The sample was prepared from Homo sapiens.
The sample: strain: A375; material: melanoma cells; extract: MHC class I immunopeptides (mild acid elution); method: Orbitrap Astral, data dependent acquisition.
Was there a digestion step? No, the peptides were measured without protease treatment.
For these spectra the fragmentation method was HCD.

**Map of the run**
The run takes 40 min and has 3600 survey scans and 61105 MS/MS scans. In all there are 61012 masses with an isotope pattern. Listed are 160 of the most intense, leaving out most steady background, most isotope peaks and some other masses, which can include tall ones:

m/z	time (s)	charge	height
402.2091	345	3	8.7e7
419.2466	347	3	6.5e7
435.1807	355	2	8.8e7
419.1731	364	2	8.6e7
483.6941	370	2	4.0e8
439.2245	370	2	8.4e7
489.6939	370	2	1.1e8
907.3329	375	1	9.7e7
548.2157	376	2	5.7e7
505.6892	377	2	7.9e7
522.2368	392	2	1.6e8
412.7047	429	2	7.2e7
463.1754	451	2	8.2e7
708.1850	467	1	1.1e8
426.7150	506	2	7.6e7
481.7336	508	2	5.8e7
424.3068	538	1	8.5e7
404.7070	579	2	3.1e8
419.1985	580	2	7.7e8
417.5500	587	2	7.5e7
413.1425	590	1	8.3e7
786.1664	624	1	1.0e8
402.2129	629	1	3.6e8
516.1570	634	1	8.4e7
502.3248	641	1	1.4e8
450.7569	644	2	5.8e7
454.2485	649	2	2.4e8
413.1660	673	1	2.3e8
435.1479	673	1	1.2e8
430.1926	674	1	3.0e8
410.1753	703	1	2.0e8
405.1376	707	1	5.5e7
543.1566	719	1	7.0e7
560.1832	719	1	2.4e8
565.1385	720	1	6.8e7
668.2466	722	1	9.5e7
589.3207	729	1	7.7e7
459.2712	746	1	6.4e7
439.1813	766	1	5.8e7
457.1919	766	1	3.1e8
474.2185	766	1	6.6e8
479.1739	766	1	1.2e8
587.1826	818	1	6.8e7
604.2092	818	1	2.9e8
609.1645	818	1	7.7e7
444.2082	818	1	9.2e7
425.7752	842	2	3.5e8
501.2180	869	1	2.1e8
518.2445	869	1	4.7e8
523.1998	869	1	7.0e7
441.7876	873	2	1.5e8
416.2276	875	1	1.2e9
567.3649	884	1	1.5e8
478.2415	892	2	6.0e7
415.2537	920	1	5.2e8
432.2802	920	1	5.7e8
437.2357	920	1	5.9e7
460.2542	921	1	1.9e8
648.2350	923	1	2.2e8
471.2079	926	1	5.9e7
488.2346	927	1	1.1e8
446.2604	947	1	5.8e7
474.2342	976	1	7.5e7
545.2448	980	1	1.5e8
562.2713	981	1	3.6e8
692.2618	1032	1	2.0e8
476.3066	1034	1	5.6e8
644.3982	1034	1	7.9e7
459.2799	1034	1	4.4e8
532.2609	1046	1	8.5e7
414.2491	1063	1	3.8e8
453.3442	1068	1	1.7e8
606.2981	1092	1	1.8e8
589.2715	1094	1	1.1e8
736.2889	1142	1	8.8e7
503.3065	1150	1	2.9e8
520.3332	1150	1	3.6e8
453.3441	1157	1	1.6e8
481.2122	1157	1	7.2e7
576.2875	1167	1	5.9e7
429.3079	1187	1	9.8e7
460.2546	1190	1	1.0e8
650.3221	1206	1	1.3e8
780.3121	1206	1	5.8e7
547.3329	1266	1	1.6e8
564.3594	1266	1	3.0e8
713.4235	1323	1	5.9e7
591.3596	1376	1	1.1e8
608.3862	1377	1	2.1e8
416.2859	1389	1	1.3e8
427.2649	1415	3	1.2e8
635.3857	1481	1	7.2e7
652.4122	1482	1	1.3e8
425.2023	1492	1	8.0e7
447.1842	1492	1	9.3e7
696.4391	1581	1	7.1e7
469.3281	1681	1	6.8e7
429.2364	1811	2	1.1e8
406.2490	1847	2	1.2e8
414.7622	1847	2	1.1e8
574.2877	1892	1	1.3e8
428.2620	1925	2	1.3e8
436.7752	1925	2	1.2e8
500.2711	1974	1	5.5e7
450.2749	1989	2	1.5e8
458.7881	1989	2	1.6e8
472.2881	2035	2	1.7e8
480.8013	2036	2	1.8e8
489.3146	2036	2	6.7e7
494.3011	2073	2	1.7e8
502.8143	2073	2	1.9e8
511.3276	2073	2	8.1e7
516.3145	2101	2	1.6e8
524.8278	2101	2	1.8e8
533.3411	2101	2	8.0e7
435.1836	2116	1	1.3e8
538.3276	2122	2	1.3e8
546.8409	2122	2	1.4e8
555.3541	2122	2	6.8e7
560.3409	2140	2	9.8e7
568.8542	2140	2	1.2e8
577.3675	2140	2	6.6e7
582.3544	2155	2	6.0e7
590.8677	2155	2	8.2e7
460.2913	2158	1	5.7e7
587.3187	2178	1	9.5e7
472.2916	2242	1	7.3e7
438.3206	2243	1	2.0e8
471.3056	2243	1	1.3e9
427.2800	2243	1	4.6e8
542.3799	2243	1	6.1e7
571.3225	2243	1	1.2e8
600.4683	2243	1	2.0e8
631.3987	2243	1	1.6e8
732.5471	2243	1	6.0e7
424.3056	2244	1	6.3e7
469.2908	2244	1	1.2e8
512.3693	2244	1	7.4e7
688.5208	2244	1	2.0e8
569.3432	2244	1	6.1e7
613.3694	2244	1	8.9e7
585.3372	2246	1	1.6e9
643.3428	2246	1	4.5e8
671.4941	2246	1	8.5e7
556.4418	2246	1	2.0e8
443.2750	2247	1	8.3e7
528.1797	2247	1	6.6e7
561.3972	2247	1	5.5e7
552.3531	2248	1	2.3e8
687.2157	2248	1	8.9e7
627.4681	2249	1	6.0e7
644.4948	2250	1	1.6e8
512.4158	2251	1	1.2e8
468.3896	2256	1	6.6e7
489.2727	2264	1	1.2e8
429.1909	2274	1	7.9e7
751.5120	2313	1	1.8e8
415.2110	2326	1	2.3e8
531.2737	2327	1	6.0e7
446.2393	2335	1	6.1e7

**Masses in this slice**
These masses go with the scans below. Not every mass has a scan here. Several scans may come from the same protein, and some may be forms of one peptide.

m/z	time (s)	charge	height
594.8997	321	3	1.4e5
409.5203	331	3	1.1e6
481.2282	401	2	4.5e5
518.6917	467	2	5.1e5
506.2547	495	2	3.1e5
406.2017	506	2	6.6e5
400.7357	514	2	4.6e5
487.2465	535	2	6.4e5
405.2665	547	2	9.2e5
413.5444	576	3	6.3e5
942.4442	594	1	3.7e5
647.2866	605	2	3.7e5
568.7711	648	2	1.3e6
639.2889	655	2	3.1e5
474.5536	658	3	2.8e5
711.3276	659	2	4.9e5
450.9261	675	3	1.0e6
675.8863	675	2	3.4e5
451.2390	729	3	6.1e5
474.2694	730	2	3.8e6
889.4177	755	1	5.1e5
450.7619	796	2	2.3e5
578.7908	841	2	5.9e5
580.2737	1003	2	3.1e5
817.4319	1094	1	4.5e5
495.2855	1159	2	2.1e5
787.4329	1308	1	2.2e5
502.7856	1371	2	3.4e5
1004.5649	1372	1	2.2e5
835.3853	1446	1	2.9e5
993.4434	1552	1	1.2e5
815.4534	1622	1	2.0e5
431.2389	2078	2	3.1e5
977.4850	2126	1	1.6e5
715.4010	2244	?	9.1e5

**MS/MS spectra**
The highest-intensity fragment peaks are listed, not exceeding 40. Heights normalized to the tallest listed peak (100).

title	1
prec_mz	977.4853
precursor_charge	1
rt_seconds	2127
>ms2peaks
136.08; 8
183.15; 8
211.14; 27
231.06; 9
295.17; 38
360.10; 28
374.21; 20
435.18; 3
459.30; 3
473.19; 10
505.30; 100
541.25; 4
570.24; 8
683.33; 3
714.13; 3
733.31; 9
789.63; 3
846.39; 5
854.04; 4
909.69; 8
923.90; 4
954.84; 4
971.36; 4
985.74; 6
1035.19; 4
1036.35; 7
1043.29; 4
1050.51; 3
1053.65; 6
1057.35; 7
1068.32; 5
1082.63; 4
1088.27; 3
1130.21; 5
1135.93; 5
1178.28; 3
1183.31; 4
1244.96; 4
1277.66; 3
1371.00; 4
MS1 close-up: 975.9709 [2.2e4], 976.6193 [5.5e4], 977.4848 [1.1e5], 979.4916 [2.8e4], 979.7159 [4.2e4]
Peak identities: 295.17 = y2 | 505.30 = y4 | 231.06 = b2 | 360.10 = b3 | 473.19 = b4 | 570.24 = b5 | 683.33 = b6 | 846.39 = b7 | 183.15 = IP-CO internal | 211.14 = IP internal | 374.21 = PLY internal | 136.08 = immonium Y
Best candidate: DDEIPLYL 0.99

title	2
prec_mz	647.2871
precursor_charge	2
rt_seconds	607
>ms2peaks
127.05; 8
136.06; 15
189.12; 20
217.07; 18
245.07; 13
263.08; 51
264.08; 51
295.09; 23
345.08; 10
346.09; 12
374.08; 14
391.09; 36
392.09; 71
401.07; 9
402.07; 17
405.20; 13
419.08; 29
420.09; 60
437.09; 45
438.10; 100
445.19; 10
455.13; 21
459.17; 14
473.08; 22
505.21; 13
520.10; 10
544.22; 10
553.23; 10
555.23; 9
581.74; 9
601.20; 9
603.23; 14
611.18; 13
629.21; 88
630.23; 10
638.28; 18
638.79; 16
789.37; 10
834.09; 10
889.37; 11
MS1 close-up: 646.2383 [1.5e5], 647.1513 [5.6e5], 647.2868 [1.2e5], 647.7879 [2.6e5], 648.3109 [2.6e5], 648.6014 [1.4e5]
Peak identities: 189.12 = y2 | 405.20 = y4 | 789.37 = y8 | 505.21 = b4 | 889.37 = b8 | 445.19 = b8++ | 553.23 = b10++ | 581.74 = b11++ | 544.22 = b10-H2O++ | 638.28 = precursor-H2O++ | 638.79 = precursor-H2O++ isotope
Best candidate: M(+15.99)KNDPSAESEGL 0.90

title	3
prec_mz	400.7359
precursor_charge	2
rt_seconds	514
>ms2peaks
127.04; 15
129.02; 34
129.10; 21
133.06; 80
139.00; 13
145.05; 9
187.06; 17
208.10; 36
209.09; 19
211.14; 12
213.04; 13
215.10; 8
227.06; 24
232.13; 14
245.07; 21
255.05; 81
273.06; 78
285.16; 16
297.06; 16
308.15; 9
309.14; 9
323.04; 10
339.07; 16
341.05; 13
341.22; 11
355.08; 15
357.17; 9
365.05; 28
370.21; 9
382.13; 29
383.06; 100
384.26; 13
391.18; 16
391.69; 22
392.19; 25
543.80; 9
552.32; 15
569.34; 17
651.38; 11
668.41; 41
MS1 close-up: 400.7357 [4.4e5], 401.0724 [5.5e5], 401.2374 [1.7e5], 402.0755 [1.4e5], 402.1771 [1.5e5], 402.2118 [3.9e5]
Peak identities: 133.06 = y1 | 232.13 = y2 | 384.26 = b4 | 569.34 = b6 | 668.41 = b7 | 215.10 = y2-NH3 | 552.32 = b6-NH3 | 651.38 = b7-NH3 | 285.16 = ANV internal | 370.21 = ALAN internal
Best candidate: AKALANVN 0.90

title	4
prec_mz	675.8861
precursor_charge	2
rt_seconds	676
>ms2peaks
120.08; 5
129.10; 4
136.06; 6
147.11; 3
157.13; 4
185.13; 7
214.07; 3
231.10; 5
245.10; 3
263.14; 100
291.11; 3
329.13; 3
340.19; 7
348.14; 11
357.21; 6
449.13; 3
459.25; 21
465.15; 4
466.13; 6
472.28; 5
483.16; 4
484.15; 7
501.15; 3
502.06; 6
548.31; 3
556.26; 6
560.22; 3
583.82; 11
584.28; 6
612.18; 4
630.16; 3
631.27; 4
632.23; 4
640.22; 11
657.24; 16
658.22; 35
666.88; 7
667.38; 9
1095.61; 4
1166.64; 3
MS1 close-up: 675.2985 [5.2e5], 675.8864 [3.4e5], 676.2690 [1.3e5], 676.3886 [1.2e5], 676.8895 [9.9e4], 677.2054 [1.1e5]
Peak identities: 147.11 = y1 | 1095.61 = y9 | 548.31 = y9++ | 1166.64 = y10 | 583.82 = y10++ | 185.13 = b2 | 129.10 = y1-H2O | 157.13 = a2 | 666.88 = precursor-H2O++ | 120.08 = immonium F | 667.38 = precursor-H2O++ isotope
Best candidate: ALASFEVEKTKK 0.90

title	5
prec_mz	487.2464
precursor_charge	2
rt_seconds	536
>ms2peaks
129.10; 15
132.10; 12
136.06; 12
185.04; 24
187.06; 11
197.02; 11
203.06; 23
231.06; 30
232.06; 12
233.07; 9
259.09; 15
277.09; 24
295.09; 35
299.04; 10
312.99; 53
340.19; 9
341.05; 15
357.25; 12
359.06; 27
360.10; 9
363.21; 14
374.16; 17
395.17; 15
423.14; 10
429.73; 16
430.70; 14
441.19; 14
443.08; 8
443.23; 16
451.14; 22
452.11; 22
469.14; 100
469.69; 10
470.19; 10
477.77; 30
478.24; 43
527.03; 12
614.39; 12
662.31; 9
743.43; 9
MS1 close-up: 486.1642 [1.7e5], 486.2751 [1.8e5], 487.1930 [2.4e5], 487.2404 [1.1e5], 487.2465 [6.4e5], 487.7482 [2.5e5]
Peak identities: 132.10 = y1 | 357.25 = y3 | 614.39 = y5 | 743.43 = y6 | 429.73 = y7++ | 231.06 = b2 | 360.10 = b3 | 363.21 = y6-H2O++ | 478.24 = precursor-H2O++
Best candidate: DDEEKPKI 0.99

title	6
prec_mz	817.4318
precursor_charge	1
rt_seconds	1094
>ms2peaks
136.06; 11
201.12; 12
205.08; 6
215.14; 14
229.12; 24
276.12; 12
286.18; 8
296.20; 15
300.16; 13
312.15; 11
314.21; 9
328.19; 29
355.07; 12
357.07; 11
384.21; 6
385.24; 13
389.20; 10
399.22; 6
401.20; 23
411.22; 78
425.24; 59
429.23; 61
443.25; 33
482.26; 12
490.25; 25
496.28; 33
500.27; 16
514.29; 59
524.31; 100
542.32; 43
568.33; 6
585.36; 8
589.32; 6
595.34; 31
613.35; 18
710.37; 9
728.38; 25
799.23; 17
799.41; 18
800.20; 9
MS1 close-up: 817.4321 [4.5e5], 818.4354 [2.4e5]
Peak identities: 205.08 = y2 | 276.12 = y3 | 389.20 = y4 | 490.25 = y5 | 589.32 = y6 | 229.12 = b2 | 328.19 = b3 | 429.23 = b4 | 542.32 = b5 | 613.35 = b6 | 728.38 = b7 | 411.22 = b4-H2O | 524.31 = b5-H2O | 595.34 = b6-H2O | 710.37 = b7-H2O | 201.12 = a2 | 585.36 = a6 | 215.14 = TI internal | 286.18 = TIA internal | 296.20 = VTI-H2O internal | 300.16 = IAD internal | 314.21 = VTI internal | 385.24 = VTIA internal | 401.20 = TIAD internal | 443.25 = EVTI internal
Best candidate: VEVTIADA 0.99

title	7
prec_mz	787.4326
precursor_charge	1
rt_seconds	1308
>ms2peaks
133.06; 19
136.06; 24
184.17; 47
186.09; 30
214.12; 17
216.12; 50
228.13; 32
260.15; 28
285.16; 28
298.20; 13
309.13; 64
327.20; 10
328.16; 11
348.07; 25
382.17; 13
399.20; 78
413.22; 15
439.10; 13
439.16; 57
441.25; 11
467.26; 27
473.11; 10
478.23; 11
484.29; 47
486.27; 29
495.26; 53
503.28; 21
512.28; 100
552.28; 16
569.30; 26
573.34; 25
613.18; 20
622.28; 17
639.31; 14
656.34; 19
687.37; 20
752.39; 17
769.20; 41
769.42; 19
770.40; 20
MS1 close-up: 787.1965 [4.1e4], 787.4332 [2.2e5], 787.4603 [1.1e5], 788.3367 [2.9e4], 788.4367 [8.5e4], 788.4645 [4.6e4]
Peak identities: 503.28 = y5 | 186.09 = b2 | 285.16 = b3 | 399.20 = b4 | 512.28 = b5 | 569.30 = b6 | 656.34 = b7 | 382.17 = b4-NH3 | 495.26 = b5-NH3 | 552.28 = b6-NH3 | 639.31 = b7-NH3 | 484.29 = a5 | 769.42 = precursor-H2O | 770.40 = precursor-NH3 | 214.12 = NV internal | 228.13 = NI internal | 327.20 = VNI internal | 328.16 = NVN internal | 441.25 = NVNI internal
Best candidate: ANVNIGSL 0.99

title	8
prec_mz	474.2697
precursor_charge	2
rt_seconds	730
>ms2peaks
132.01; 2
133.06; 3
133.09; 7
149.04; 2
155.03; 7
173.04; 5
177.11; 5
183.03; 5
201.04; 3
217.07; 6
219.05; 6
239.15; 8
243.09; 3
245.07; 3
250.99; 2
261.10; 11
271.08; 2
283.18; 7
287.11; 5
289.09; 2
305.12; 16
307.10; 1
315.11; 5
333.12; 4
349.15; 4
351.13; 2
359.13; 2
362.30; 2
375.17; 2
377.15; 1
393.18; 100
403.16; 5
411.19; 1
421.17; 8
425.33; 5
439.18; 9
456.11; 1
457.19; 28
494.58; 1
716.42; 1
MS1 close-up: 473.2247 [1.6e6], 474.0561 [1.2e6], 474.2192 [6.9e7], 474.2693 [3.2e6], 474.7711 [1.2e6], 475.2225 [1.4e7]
Peak identities: 133.06 = y1 | 716.42 = b7
Best candidate: FAKALANVN 0.90

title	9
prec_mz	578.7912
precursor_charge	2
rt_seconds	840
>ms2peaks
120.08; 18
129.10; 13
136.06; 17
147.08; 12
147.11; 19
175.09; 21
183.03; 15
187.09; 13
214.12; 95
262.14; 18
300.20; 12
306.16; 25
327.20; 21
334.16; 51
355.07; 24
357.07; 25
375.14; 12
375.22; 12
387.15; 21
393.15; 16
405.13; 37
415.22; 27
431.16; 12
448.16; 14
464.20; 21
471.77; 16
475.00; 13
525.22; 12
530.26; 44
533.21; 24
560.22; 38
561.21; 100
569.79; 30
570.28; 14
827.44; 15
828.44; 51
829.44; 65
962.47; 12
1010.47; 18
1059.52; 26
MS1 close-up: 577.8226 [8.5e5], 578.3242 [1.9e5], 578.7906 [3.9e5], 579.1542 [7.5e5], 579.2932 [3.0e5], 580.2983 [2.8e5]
Peak identities: 147.11 = y1 | 262.14 = y2 | 375.22 = y3 | 962.47 = y8 | 1059.52 = y9 | 530.26 = y9++ | 1010.47 = b9 | 129.10 = y1-H2O | 569.79 = precursor-H2O++ | 570.28 = precursor-NH3++
Best candidate: PPSEELELDK 0.90

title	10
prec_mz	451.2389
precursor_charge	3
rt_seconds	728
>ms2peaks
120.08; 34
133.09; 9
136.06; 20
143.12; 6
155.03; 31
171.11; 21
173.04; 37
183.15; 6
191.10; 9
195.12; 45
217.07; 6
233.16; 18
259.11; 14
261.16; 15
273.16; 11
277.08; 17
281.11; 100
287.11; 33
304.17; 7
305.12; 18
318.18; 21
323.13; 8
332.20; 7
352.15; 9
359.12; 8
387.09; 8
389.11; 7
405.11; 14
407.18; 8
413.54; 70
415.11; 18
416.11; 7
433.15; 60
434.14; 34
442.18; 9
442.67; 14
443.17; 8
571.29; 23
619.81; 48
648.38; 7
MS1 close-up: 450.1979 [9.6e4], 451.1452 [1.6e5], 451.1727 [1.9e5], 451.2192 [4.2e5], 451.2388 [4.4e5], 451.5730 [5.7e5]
Peak identities: 648.38 = y6 | 571.29 = y10++ | 619.81 = y11++ | 413.54 = y11+++ | 183.15 = a2
Best candidate: IPYDQSPGPKHL 0.90

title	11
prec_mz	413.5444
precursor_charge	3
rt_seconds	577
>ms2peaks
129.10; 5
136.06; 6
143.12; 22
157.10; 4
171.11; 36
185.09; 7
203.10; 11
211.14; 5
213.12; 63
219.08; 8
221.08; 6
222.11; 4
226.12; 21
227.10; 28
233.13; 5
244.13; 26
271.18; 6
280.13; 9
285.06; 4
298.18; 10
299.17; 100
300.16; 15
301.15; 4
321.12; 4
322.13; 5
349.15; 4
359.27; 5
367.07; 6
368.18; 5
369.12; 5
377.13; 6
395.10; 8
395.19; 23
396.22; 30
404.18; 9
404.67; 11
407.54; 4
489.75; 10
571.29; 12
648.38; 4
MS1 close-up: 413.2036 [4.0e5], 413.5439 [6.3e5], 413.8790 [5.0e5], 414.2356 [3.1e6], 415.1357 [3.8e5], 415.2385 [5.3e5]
Peak identities: 648.38 = y6 | 489.75 = y9++ | 571.29 = y10++ | 233.13 = a2 | 407.54 = precursor-H2O+++
Best candidate: PYDQSPGPKHL 0.90

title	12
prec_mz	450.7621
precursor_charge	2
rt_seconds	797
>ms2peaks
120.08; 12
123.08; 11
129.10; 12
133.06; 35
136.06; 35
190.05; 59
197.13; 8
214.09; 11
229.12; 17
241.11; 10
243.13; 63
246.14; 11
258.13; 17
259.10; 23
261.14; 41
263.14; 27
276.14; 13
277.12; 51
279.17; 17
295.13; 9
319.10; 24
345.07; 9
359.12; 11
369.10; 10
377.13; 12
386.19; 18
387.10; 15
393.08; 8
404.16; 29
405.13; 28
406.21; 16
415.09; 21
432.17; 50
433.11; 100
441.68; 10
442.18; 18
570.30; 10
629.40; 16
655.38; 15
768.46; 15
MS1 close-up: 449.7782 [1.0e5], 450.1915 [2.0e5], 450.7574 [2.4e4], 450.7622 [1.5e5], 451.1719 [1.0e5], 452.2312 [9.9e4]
Peak identities: 133.06 = y1 | 246.14 = y2 | 629.40 = y6 | 655.38 = b7 | 768.46 = b8 | 229.12 = y2-NH3 | 263.14 = b6-NH3++
Best candidate: GDVAKAIIN 0.85

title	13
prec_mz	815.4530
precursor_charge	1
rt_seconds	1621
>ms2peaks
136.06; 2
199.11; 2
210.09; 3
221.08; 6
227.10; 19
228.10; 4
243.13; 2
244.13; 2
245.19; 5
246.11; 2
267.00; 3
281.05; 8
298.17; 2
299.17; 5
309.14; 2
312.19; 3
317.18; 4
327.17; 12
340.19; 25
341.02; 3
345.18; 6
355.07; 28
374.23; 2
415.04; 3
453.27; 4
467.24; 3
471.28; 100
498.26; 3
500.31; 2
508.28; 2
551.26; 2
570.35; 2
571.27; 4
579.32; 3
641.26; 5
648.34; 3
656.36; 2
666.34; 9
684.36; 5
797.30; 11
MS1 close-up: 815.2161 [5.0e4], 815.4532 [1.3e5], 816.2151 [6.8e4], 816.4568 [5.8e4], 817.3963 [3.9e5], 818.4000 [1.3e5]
Peak identities: 245.19 = y2 | 374.23 = y3 | 471.28 = y4 | 570.35 = y5 | 246.11 = b3 | 345.18 = b4 | 571.27 = b6 | 684.36 = b7 | 453.27 = y4-H2O | 327.17 = b4-H2O | 666.34 = b7-H2O | 317.18 = a4 | 656.36 = a7 | 199.11 = PE-CO internal | 227.10 = PE internal | 243.13 = EI internal | 340.19 = PEI internal
Best candidate: ASSVPEIL 0.99

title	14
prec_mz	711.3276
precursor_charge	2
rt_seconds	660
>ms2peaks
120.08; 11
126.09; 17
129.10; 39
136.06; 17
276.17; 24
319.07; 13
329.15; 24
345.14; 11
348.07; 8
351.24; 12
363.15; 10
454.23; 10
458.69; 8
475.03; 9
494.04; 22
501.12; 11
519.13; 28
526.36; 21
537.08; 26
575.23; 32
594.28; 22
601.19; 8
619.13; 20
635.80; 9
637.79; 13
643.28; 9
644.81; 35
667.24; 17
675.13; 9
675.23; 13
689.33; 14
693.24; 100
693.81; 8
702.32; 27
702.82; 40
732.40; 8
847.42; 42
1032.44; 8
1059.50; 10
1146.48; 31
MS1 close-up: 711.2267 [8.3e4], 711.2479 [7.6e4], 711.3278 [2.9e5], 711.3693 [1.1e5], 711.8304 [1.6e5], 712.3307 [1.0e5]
Peak identities: 363.15 = y3 | 575.23 = y5 | 1032.44 = y8 | 1146.48 = y9 | 637.79 = y10++ | 276.17 = b2 | 732.40 = b5 | 847.42 = b6 | 1059.50 = b8 | 594.28 = b9++ | 644.81 = b10++ | 345.14 = y3-H2O | 635.80 = b10-H2O++ | 702.32 = precursor-H2O++ | 702.82 = precursor-NH3++ | 120.08 = immonium F
Best candidate: FKNWRDPDQTD 0.99

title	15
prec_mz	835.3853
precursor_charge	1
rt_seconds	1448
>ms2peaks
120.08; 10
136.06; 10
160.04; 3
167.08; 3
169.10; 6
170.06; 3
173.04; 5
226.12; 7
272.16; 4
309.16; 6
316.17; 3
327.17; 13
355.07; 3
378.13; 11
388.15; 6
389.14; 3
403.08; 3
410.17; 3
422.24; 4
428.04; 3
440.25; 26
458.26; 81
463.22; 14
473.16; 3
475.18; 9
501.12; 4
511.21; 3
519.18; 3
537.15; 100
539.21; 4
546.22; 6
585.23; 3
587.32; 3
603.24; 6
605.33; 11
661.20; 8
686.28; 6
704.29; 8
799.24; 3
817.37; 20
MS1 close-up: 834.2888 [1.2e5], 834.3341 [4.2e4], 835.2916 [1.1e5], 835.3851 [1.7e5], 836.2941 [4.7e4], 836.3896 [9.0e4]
Peak identities: 458.26 = y5 | 605.33 = y6 | 378.13 = b3 | 475.18 = b4 | 546.22 = b5 | 603.24 = b6 | 704.29 = b7 | 272.16 = y3-H2O | 440.25 = y5-H2O | 587.32 = y6-H2O | 585.23 = b6-H2O | 686.28 = b7-H2O | 817.37 = precursor-H2O | 169.10 = PA internal | 226.12 = PAG internal | 316.17 = FPA internal | 327.17 = PAGT internal | 120.08 = immonium F
Best candidate: DDFPAGTL 0.99

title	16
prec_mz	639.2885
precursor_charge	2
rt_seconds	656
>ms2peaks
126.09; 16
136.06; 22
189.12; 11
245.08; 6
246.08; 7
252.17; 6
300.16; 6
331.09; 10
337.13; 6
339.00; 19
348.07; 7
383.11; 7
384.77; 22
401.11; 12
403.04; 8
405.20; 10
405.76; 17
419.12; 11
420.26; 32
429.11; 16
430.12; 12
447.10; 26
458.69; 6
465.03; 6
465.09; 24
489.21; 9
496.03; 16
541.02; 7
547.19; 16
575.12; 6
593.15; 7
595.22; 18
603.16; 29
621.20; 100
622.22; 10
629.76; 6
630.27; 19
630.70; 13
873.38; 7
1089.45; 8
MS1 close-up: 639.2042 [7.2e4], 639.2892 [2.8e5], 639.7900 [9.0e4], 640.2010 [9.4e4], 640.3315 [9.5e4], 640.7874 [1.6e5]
Compared with scan 2, the neutral mass is about 16.00 Da lighter. The peaks in common include scan 2's y2 and y4. Moved by the same mass: that scan's b4 to 489.21, b8 to 873.38.
Peak identities: 189.12 = y2 | 405.20 = y4 | 489.21 = b4 | 873.38 = b8 | 1089.45 = b10 | 300.16 = y3-H2O
Best candidate: MKNDPSAESEGL 0.90

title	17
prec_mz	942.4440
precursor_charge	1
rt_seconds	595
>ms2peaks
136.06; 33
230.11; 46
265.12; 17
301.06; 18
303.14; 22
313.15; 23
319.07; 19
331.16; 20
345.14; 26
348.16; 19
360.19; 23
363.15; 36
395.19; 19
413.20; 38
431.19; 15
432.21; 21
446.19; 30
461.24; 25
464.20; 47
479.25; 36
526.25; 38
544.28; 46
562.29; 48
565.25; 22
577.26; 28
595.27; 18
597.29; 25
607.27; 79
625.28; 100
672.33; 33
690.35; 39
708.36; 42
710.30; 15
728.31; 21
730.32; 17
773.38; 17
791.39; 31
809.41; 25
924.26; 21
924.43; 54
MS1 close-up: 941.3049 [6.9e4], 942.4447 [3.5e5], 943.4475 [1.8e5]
Peak identities: 363.15 = y3 | 464.20 = y4 | 565.25 = y5 | 728.31 = y6 | 479.25 = b4 | 708.36 = b6 | 809.41 = b7 | 345.14 = y3-H2O | 446.19 = y4-H2O | 710.30 = y6-H2O | 461.24 = b4-H2O | 562.29 = b5-H2O | 690.35 = b6-H2O | 791.39 = b7-H2O | 924.43 = precursor-H2O | 313.15 = TTQ-H2O internal | 331.16 = TTQ internal | 432.21 = TTQT internal
Best candidate: ITYTTQTD 0.99

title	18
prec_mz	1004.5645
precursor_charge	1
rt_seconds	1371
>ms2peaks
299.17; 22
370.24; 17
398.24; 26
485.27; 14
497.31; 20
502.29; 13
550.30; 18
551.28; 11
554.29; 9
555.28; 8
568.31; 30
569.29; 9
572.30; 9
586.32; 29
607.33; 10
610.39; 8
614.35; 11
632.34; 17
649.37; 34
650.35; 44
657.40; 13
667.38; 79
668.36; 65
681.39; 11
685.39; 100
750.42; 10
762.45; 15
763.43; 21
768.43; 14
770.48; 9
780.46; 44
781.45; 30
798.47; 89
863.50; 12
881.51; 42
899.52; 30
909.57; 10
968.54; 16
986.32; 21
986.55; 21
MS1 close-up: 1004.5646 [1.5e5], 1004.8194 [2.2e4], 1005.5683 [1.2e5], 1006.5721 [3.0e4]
Peak identities: 607.33 = y6 | 299.17 = b3 | 398.24 = b4 | 485.27 = b5 | 586.32 = b6 | 685.39 = b7 | 798.47 = b8 | 899.52 = b9 | 502.29 = y5-H2O | 568.31 = b6-H2O | 569.29 = b6-NH3 | 667.38 = b7-H2O | 668.36 = b7-NH3 | 780.46 = b8-H2O | 781.45 = b8-NH3 | 881.51 = b9-H2O | 370.24 = a4 | 657.40 = a7 | 770.48 = a8 | 986.55 = precursor-H2O
Best candidate: LANVSTVLTS 0.99

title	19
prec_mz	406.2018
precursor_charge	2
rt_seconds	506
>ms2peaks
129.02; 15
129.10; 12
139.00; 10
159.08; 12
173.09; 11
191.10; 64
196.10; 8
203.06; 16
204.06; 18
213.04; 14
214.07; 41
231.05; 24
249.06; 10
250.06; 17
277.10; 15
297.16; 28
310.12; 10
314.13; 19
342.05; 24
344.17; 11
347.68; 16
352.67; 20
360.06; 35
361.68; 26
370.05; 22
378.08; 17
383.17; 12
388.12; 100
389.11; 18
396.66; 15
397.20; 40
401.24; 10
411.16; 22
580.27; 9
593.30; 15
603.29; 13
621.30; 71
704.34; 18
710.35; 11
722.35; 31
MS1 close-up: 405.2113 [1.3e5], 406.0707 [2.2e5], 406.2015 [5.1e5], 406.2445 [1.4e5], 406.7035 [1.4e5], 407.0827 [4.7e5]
Peak identities: 191.10 = y2 | 401.24 = y4 | 710.35 = y7 | 159.08 = b2 | 411.16 = b4 | 621.30 = b6 | 722.35 = b7 | 361.68 = b7++ | 173.09 = y2-H2O | 603.29 = b6-H2O | 704.34 = b7-H2O | 352.67 = b7-H2O++ | 383.17 = a4 | 593.30 = a6 | 397.20 = precursor-H2O++
Best candidate: TGDHPITA 0.99

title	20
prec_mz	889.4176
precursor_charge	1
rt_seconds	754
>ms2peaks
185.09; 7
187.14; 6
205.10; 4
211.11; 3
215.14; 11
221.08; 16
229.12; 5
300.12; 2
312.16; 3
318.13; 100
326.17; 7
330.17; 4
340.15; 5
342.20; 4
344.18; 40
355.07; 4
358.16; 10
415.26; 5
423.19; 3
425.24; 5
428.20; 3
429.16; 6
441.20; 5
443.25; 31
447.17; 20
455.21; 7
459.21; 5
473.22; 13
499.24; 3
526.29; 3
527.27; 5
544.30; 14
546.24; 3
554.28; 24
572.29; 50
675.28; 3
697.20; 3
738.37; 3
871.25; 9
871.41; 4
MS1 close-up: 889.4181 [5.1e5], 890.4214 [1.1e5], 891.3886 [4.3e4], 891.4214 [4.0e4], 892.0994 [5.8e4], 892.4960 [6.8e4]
Peak identities: 221.08 = y2 | 318.13 = y3 | 447.17 = y4 | 546.24 = y5 | 675.28 = y6 | 215.14 = b2 | 344.18 = b3 | 443.25 = b4 | 572.29 = b5 | 300.12 = y3-H2O | 429.16 = y4-H2O | 425.24 = b4-H2O | 554.28 = b5-H2O | 738.37 = b7-H2O | 187.14 = a2 | 415.26 = a4 | 544.30 = a5 | 871.41 = precursor-H2O | 185.09 = PS internal | 211.11 = EV-H2O internal | 229.12 = EV internal | 326.17 = VEP internal | 340.15 = EVE-H2O internal | 342.20 = LEV internal | 358.16 = EVE internal | 455.21 = EVEP internal
Best candidate: TLEVEPSD 0.99

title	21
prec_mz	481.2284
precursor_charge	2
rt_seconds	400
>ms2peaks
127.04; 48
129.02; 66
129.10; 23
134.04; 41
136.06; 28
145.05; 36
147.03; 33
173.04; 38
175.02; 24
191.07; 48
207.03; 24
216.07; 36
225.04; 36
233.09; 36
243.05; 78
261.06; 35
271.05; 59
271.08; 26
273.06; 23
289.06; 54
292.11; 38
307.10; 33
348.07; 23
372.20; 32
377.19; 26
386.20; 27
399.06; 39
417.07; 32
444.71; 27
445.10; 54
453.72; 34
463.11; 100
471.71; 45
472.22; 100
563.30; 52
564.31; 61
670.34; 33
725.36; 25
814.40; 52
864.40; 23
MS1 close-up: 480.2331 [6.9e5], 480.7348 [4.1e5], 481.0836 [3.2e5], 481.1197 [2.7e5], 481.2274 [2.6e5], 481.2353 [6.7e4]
Peak identities: 134.04 = y1 | 191.07 = y2 | 292.11 = y3 | 670.34 = b7
Best candidate: LEGGDVVTGD 0.55 / PDKTEVTGD 0.35

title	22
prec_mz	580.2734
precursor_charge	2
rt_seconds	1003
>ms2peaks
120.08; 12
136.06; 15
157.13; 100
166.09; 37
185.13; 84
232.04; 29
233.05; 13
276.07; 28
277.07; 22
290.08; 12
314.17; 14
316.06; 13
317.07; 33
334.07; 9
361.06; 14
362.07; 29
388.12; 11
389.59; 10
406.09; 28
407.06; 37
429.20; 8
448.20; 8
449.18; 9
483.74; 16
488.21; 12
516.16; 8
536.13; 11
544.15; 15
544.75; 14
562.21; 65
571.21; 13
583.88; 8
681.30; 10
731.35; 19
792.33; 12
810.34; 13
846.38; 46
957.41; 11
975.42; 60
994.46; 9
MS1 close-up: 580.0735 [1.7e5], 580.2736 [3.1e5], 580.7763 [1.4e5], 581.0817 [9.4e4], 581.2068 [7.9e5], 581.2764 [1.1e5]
Peak identities: 166.09 = y1 | 731.35 = y8 | 846.38 = y9 | 975.42 = y10 | 488.21 = y10++ | 544.75 = y11++ | 185.13 = b2 | 314.17 = b3 | 429.20 = b4 | 448.20 = b10++ | 994.46 = b11 | 957.41 = y10-H2O | 157.13 = a2 | 120.08 = immonium F
Best candidate: ALEDGGSAHGVF 0.99

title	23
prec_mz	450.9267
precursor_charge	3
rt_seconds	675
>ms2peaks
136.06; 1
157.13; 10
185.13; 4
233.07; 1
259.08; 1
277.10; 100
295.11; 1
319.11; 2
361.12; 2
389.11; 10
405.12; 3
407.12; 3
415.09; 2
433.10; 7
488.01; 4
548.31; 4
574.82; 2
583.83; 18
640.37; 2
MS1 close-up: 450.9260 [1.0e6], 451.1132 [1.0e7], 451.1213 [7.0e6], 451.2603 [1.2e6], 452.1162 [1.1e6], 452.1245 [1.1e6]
The same neutral mass as scan 4, in a different charge state and at about the same time. The peaks in common include scan 4's b2, y9++ and y10++.
Peak identities: 548.31 = y9++ | 583.83 = y10++ | 640.37 = y11++ | 185.13 = b2 | 574.82 = y10-H2O++ | 157.13 = a2
Best candidate: ALASFEVEKTKK 0.90

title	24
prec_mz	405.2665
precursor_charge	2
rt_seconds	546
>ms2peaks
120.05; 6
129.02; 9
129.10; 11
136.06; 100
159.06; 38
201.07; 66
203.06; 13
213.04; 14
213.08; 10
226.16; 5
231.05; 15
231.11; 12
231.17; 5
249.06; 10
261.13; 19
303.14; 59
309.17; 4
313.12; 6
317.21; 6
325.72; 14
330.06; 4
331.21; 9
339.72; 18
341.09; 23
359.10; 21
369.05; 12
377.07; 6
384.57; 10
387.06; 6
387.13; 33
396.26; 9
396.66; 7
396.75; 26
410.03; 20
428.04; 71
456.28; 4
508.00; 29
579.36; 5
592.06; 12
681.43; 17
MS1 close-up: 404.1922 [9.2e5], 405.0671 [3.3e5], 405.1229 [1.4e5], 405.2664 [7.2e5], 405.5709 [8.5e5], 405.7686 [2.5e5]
Peak identities: 231.17 = y2 | 456.28 = y5 | 681.43 = y7 | 226.16 = b2 | 579.36 = b6 | 339.72 = b7++ | 331.21 = b7-NH3++ | 396.26 = precursor-H2O++ | 396.75 = precursor-NH3++
Best candidate: KPKPAGVL 0.85

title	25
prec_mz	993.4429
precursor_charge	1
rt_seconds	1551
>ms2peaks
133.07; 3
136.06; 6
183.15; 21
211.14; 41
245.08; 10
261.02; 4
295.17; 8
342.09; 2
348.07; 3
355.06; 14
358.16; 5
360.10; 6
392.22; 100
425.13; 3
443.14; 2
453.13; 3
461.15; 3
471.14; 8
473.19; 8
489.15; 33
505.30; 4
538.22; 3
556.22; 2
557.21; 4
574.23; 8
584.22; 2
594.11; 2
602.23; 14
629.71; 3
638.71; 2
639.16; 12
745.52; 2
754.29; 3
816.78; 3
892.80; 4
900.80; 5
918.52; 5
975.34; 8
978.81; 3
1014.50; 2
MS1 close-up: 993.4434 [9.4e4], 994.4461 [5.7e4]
Peak identities: 295.17 = y2 | 392.22 = y3 | 505.30 = y4 | 245.08 = b2 | 360.10 = b3 | 489.15 = b4 | 602.23 = b5 | 471.14 = b4-H2O | 584.22 = b5-H2O | 461.15 = a4 | 574.23 = a5 | 183.15 = IP-CO internal | 211.14 = IP internal | 358.16 = DEI internal | 473.19 = DDEI internal
Best candidate: EDDEIPLY 0.99

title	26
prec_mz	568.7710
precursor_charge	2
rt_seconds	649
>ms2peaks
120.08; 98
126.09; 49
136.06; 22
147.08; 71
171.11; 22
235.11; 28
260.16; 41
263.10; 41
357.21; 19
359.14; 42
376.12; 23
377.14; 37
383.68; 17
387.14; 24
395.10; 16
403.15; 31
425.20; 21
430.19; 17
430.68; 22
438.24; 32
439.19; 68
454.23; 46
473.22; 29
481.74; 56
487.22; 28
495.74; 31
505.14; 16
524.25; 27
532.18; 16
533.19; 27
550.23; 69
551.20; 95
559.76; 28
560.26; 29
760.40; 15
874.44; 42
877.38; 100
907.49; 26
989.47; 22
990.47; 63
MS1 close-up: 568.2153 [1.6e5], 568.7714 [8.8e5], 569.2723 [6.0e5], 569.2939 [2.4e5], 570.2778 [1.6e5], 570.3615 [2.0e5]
Peak identities: 147.08 = y2 | 260.16 = y3 | 760.40 = y7 | 874.44 = y8 | 989.47 = y9 | 263.10 = b2 | 877.38 = b7 | 439.19 = b7++ | 990.47 = b8 | 495.74 = b8++ | 524.25 = b9++ | 430.19 = b7-H2O++ | 430.68 = b7-NH3++ | 487.22 = b8-NH3++ | 235.11 = a2 | 559.76 = precursor-H2O++ | 560.26 = precursor-NH3++ | 171.11 = LG internal | 120.08 = immonium F
Best candidate: FDNDRTQLGA 0.99

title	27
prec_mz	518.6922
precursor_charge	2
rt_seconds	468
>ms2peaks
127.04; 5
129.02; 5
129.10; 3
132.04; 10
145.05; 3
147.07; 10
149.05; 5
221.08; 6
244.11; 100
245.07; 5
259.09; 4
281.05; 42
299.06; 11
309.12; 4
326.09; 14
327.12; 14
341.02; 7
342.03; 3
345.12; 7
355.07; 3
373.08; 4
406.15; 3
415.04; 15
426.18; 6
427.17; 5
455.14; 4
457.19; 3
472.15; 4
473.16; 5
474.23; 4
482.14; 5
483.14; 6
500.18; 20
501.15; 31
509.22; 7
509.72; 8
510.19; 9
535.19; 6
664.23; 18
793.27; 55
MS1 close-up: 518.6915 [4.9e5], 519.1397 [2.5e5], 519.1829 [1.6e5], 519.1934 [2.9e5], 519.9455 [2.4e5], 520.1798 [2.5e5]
Peak identities: 406.15 = y3 | 535.19 = y4 | 664.23 = y5 | 793.27 = y6 | 244.11 = b2 | 259.09 = y2-H2O
Best candidate: GWEEEEEE 0.98

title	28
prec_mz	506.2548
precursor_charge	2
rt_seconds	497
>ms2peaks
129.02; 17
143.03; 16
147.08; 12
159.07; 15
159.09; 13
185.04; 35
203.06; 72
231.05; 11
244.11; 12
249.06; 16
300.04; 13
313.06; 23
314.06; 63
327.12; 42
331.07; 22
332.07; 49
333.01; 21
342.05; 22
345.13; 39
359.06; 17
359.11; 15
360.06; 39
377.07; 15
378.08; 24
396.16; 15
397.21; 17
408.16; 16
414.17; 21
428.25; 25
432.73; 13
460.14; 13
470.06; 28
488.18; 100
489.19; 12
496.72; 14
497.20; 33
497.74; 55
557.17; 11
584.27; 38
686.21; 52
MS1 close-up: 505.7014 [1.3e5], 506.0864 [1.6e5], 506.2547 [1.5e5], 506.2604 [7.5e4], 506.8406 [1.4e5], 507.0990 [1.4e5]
Peak identities: 244.11 = b2 | 397.21 = b8++ | 432.73 = b9++ | 497.74 = precursor-NH3++ | 159.09 = immonium W
Best candidate: WGKVGGHAAE 0.85

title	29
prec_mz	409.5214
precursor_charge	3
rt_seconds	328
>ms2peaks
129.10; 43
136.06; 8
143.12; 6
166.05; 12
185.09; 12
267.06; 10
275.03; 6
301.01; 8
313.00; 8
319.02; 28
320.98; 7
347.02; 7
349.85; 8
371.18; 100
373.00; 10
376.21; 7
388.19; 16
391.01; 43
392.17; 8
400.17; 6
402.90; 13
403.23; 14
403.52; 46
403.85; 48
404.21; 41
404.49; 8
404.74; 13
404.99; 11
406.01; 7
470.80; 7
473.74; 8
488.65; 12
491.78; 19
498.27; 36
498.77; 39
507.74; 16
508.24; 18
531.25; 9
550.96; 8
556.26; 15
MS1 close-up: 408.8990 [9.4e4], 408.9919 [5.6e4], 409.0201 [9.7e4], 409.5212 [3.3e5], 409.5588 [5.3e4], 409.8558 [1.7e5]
Peak identities: 166.05 = y1 | 400.17 = y3 | 507.74 = y9++ | 556.26 = y10++ | 371.18 = y10+++ | 531.25 = b10++ | 185.09 = a2 | 388.19 = precursor-CH4SO+++ | 403.52 = precursor-H2O+++ | 403.85 = precursor-NH3+++ | 508.24 = y9++ isotope
Best candidate: DPDKAGDKPHM(+15.99) 0.90

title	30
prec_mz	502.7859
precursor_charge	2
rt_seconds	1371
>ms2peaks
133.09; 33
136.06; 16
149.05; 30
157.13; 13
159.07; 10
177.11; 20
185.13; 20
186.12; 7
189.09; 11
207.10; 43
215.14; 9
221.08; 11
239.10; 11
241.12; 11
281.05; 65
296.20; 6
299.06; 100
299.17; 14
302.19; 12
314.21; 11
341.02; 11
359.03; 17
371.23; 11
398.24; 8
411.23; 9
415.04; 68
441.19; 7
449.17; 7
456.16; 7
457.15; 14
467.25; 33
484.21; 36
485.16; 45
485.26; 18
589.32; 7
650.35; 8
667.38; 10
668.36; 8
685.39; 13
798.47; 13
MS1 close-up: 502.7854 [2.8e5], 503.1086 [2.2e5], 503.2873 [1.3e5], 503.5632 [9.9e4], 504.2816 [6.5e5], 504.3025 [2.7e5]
The same neutral mass as scan 18, in a different charge state and at about the same time. Shared peaks include scan 18's b3, b4, b7 and b8.
Peak identities: 207.10 = y2 | 185.13 = b2 | 299.17 = b3 | 398.24 = b4 | 685.39 = b7 | 798.47 = b8 | 189.09 = y2-H2O | 589.32 = y6-H2O | 667.38 = b7-H2O | 668.36 = b7-NH3 | 157.13 = a2 | 296.20 = TVL-H2O internal | 314.21 = TVL internal
Best candidate: LANVSTVLTS 0.99

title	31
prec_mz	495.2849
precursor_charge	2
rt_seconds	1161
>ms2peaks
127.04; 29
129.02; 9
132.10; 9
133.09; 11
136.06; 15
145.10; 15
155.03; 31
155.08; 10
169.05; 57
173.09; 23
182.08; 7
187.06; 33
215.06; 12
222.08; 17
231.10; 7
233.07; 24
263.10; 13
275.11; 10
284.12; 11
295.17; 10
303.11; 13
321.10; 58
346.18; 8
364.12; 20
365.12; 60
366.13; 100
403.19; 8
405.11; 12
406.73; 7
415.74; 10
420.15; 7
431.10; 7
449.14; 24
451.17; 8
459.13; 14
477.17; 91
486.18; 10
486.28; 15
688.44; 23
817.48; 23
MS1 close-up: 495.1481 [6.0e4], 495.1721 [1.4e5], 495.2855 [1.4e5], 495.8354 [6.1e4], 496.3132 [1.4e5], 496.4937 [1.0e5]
Peak identities: 132.10 = y1 | 688.44 = y6 | 817.48 = y7 | 173.09 = b2 | 403.19 = b4 | 155.08 = b2-H2O | 284.12 = b3-H2O | 145.10 = a2 | 486.28 = precursor-H2O++
Best candidate: ATETVRSIL 0.99

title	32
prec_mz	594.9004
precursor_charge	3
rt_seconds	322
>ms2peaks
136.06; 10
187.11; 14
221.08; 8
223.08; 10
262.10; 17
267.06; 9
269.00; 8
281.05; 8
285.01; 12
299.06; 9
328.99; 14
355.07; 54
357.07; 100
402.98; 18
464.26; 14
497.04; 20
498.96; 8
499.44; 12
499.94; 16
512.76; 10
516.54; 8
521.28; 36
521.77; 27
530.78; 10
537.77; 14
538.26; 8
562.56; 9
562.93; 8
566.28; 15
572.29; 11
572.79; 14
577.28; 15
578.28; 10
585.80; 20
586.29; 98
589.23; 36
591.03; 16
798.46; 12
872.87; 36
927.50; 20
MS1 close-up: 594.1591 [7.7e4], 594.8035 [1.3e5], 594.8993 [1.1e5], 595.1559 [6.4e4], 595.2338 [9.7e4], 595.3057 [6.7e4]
Peak identities: no ion series assigned
Best candidate: not identified

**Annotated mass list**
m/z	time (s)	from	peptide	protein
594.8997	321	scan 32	unassigned	-
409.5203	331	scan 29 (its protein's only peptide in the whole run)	DPDKAGDKPHM(+15.99)	SDHB (rests on one peptide)
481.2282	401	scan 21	LEGGDVVTGD (uncertain)	-
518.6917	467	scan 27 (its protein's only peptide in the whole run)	GWEEEEEE	BSDC1 (rests on one peptide)
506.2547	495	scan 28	WGKVGGHAAE	HBA of Bos taurus (or a close relative), a contaminant
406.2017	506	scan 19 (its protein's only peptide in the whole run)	TGDHPITA	ATP1A1 (or a close relative) (rests on one peptide)
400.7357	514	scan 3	AKALANVN	RPLP1
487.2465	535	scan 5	DDEEKPKI	HSP90AB1 (or a close relative)
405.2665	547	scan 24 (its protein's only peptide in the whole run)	KPKPAGVL	PDS5A (rests on one peptide)
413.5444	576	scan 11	PYDQSPGPKHL	GHITM
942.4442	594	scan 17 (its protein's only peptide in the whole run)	ITYTTQTD	NFXL1 (rests on one peptide)
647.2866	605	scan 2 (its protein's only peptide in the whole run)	M(+15.99)KNDPSAESEGL	MMAB (rests on one peptide)
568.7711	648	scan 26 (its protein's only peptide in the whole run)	FDNDRTQLGA	NUTF2 (rests on one peptide)
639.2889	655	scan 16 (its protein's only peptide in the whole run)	MKNDPSAESEGL	MMAB (rests on one peptide)
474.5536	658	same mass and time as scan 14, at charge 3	FKNWRDPDQTD	GSN
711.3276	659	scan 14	FKNWRDPDQTD	GSN
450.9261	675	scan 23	ALASFEVEKTKK	LZIC
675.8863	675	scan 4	ALASFEVEKTKK	LZIC
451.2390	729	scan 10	IPYDQSPGPKHL	GHITM
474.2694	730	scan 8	FAKALANVN	RPLP1
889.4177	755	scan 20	TLEVEPSD	UBA52 (or a close relative)
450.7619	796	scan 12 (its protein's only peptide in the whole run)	GDVAKAIIN	CPQ (rests on one peptide)
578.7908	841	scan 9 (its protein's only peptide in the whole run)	PPSEELELDK	TRMT10C (rests on one peptide)
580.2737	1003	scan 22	ALEDGGSAHGVF	GAA
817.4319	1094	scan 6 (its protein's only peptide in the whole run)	VEVTIADA	RPS20 (rests on one peptide)
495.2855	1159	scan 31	ATETVRSIL	CCT4
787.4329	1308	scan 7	ANVNIGSL	RPLP1
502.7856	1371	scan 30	LANVSTVLTS	HBA of Bos taurus (or a close relative), a contaminant
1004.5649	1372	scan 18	LANVSTVLTS	HBA of Bos taurus (or a close relative), a contaminant
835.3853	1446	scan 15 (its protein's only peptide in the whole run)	DDFPAGTL	CTRB2 (or a close relative) (rests on one peptide)
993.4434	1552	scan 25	EDDEIPLY	COX7A2
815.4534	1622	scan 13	ASSVPEIL	GAA
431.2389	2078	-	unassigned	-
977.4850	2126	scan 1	DDEIPLYL	COX7A2
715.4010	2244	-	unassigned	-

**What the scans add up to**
- Scans 1 and 25: 2 peptides of Cytochrome c oxidase subunit 7A2, mitochondrial (COX7A2, P14406). These scans cover residues 37-45 of its 83 residues.
- Scans 3, 7 and 8: 3 peptides of Large ribosomal subunit protein P1 (RPLP1, P05386). These scans cover residues 47-59 of its 114 residues.
- Scans 10 and 11: 2 peptides of Growth hormone-inducible transmembrane protein (GHITM, Q9H3K2). These scans cover residues 180-191 of its 345 residues.
- Scans 13 and 22: 2 peptides of Lysosomal alpha-glucosidase (GAA, P10253). These scans cover residues 300-311 and 625-632 of its 952 residues.
- Scans 18, 28 and 30: 2 peptides of Hemoglobin subunit alpha (HBA, P01966, Bos taurus), a common contaminant. These scans cover residues 15-24 and 130-139 of its 142 residues.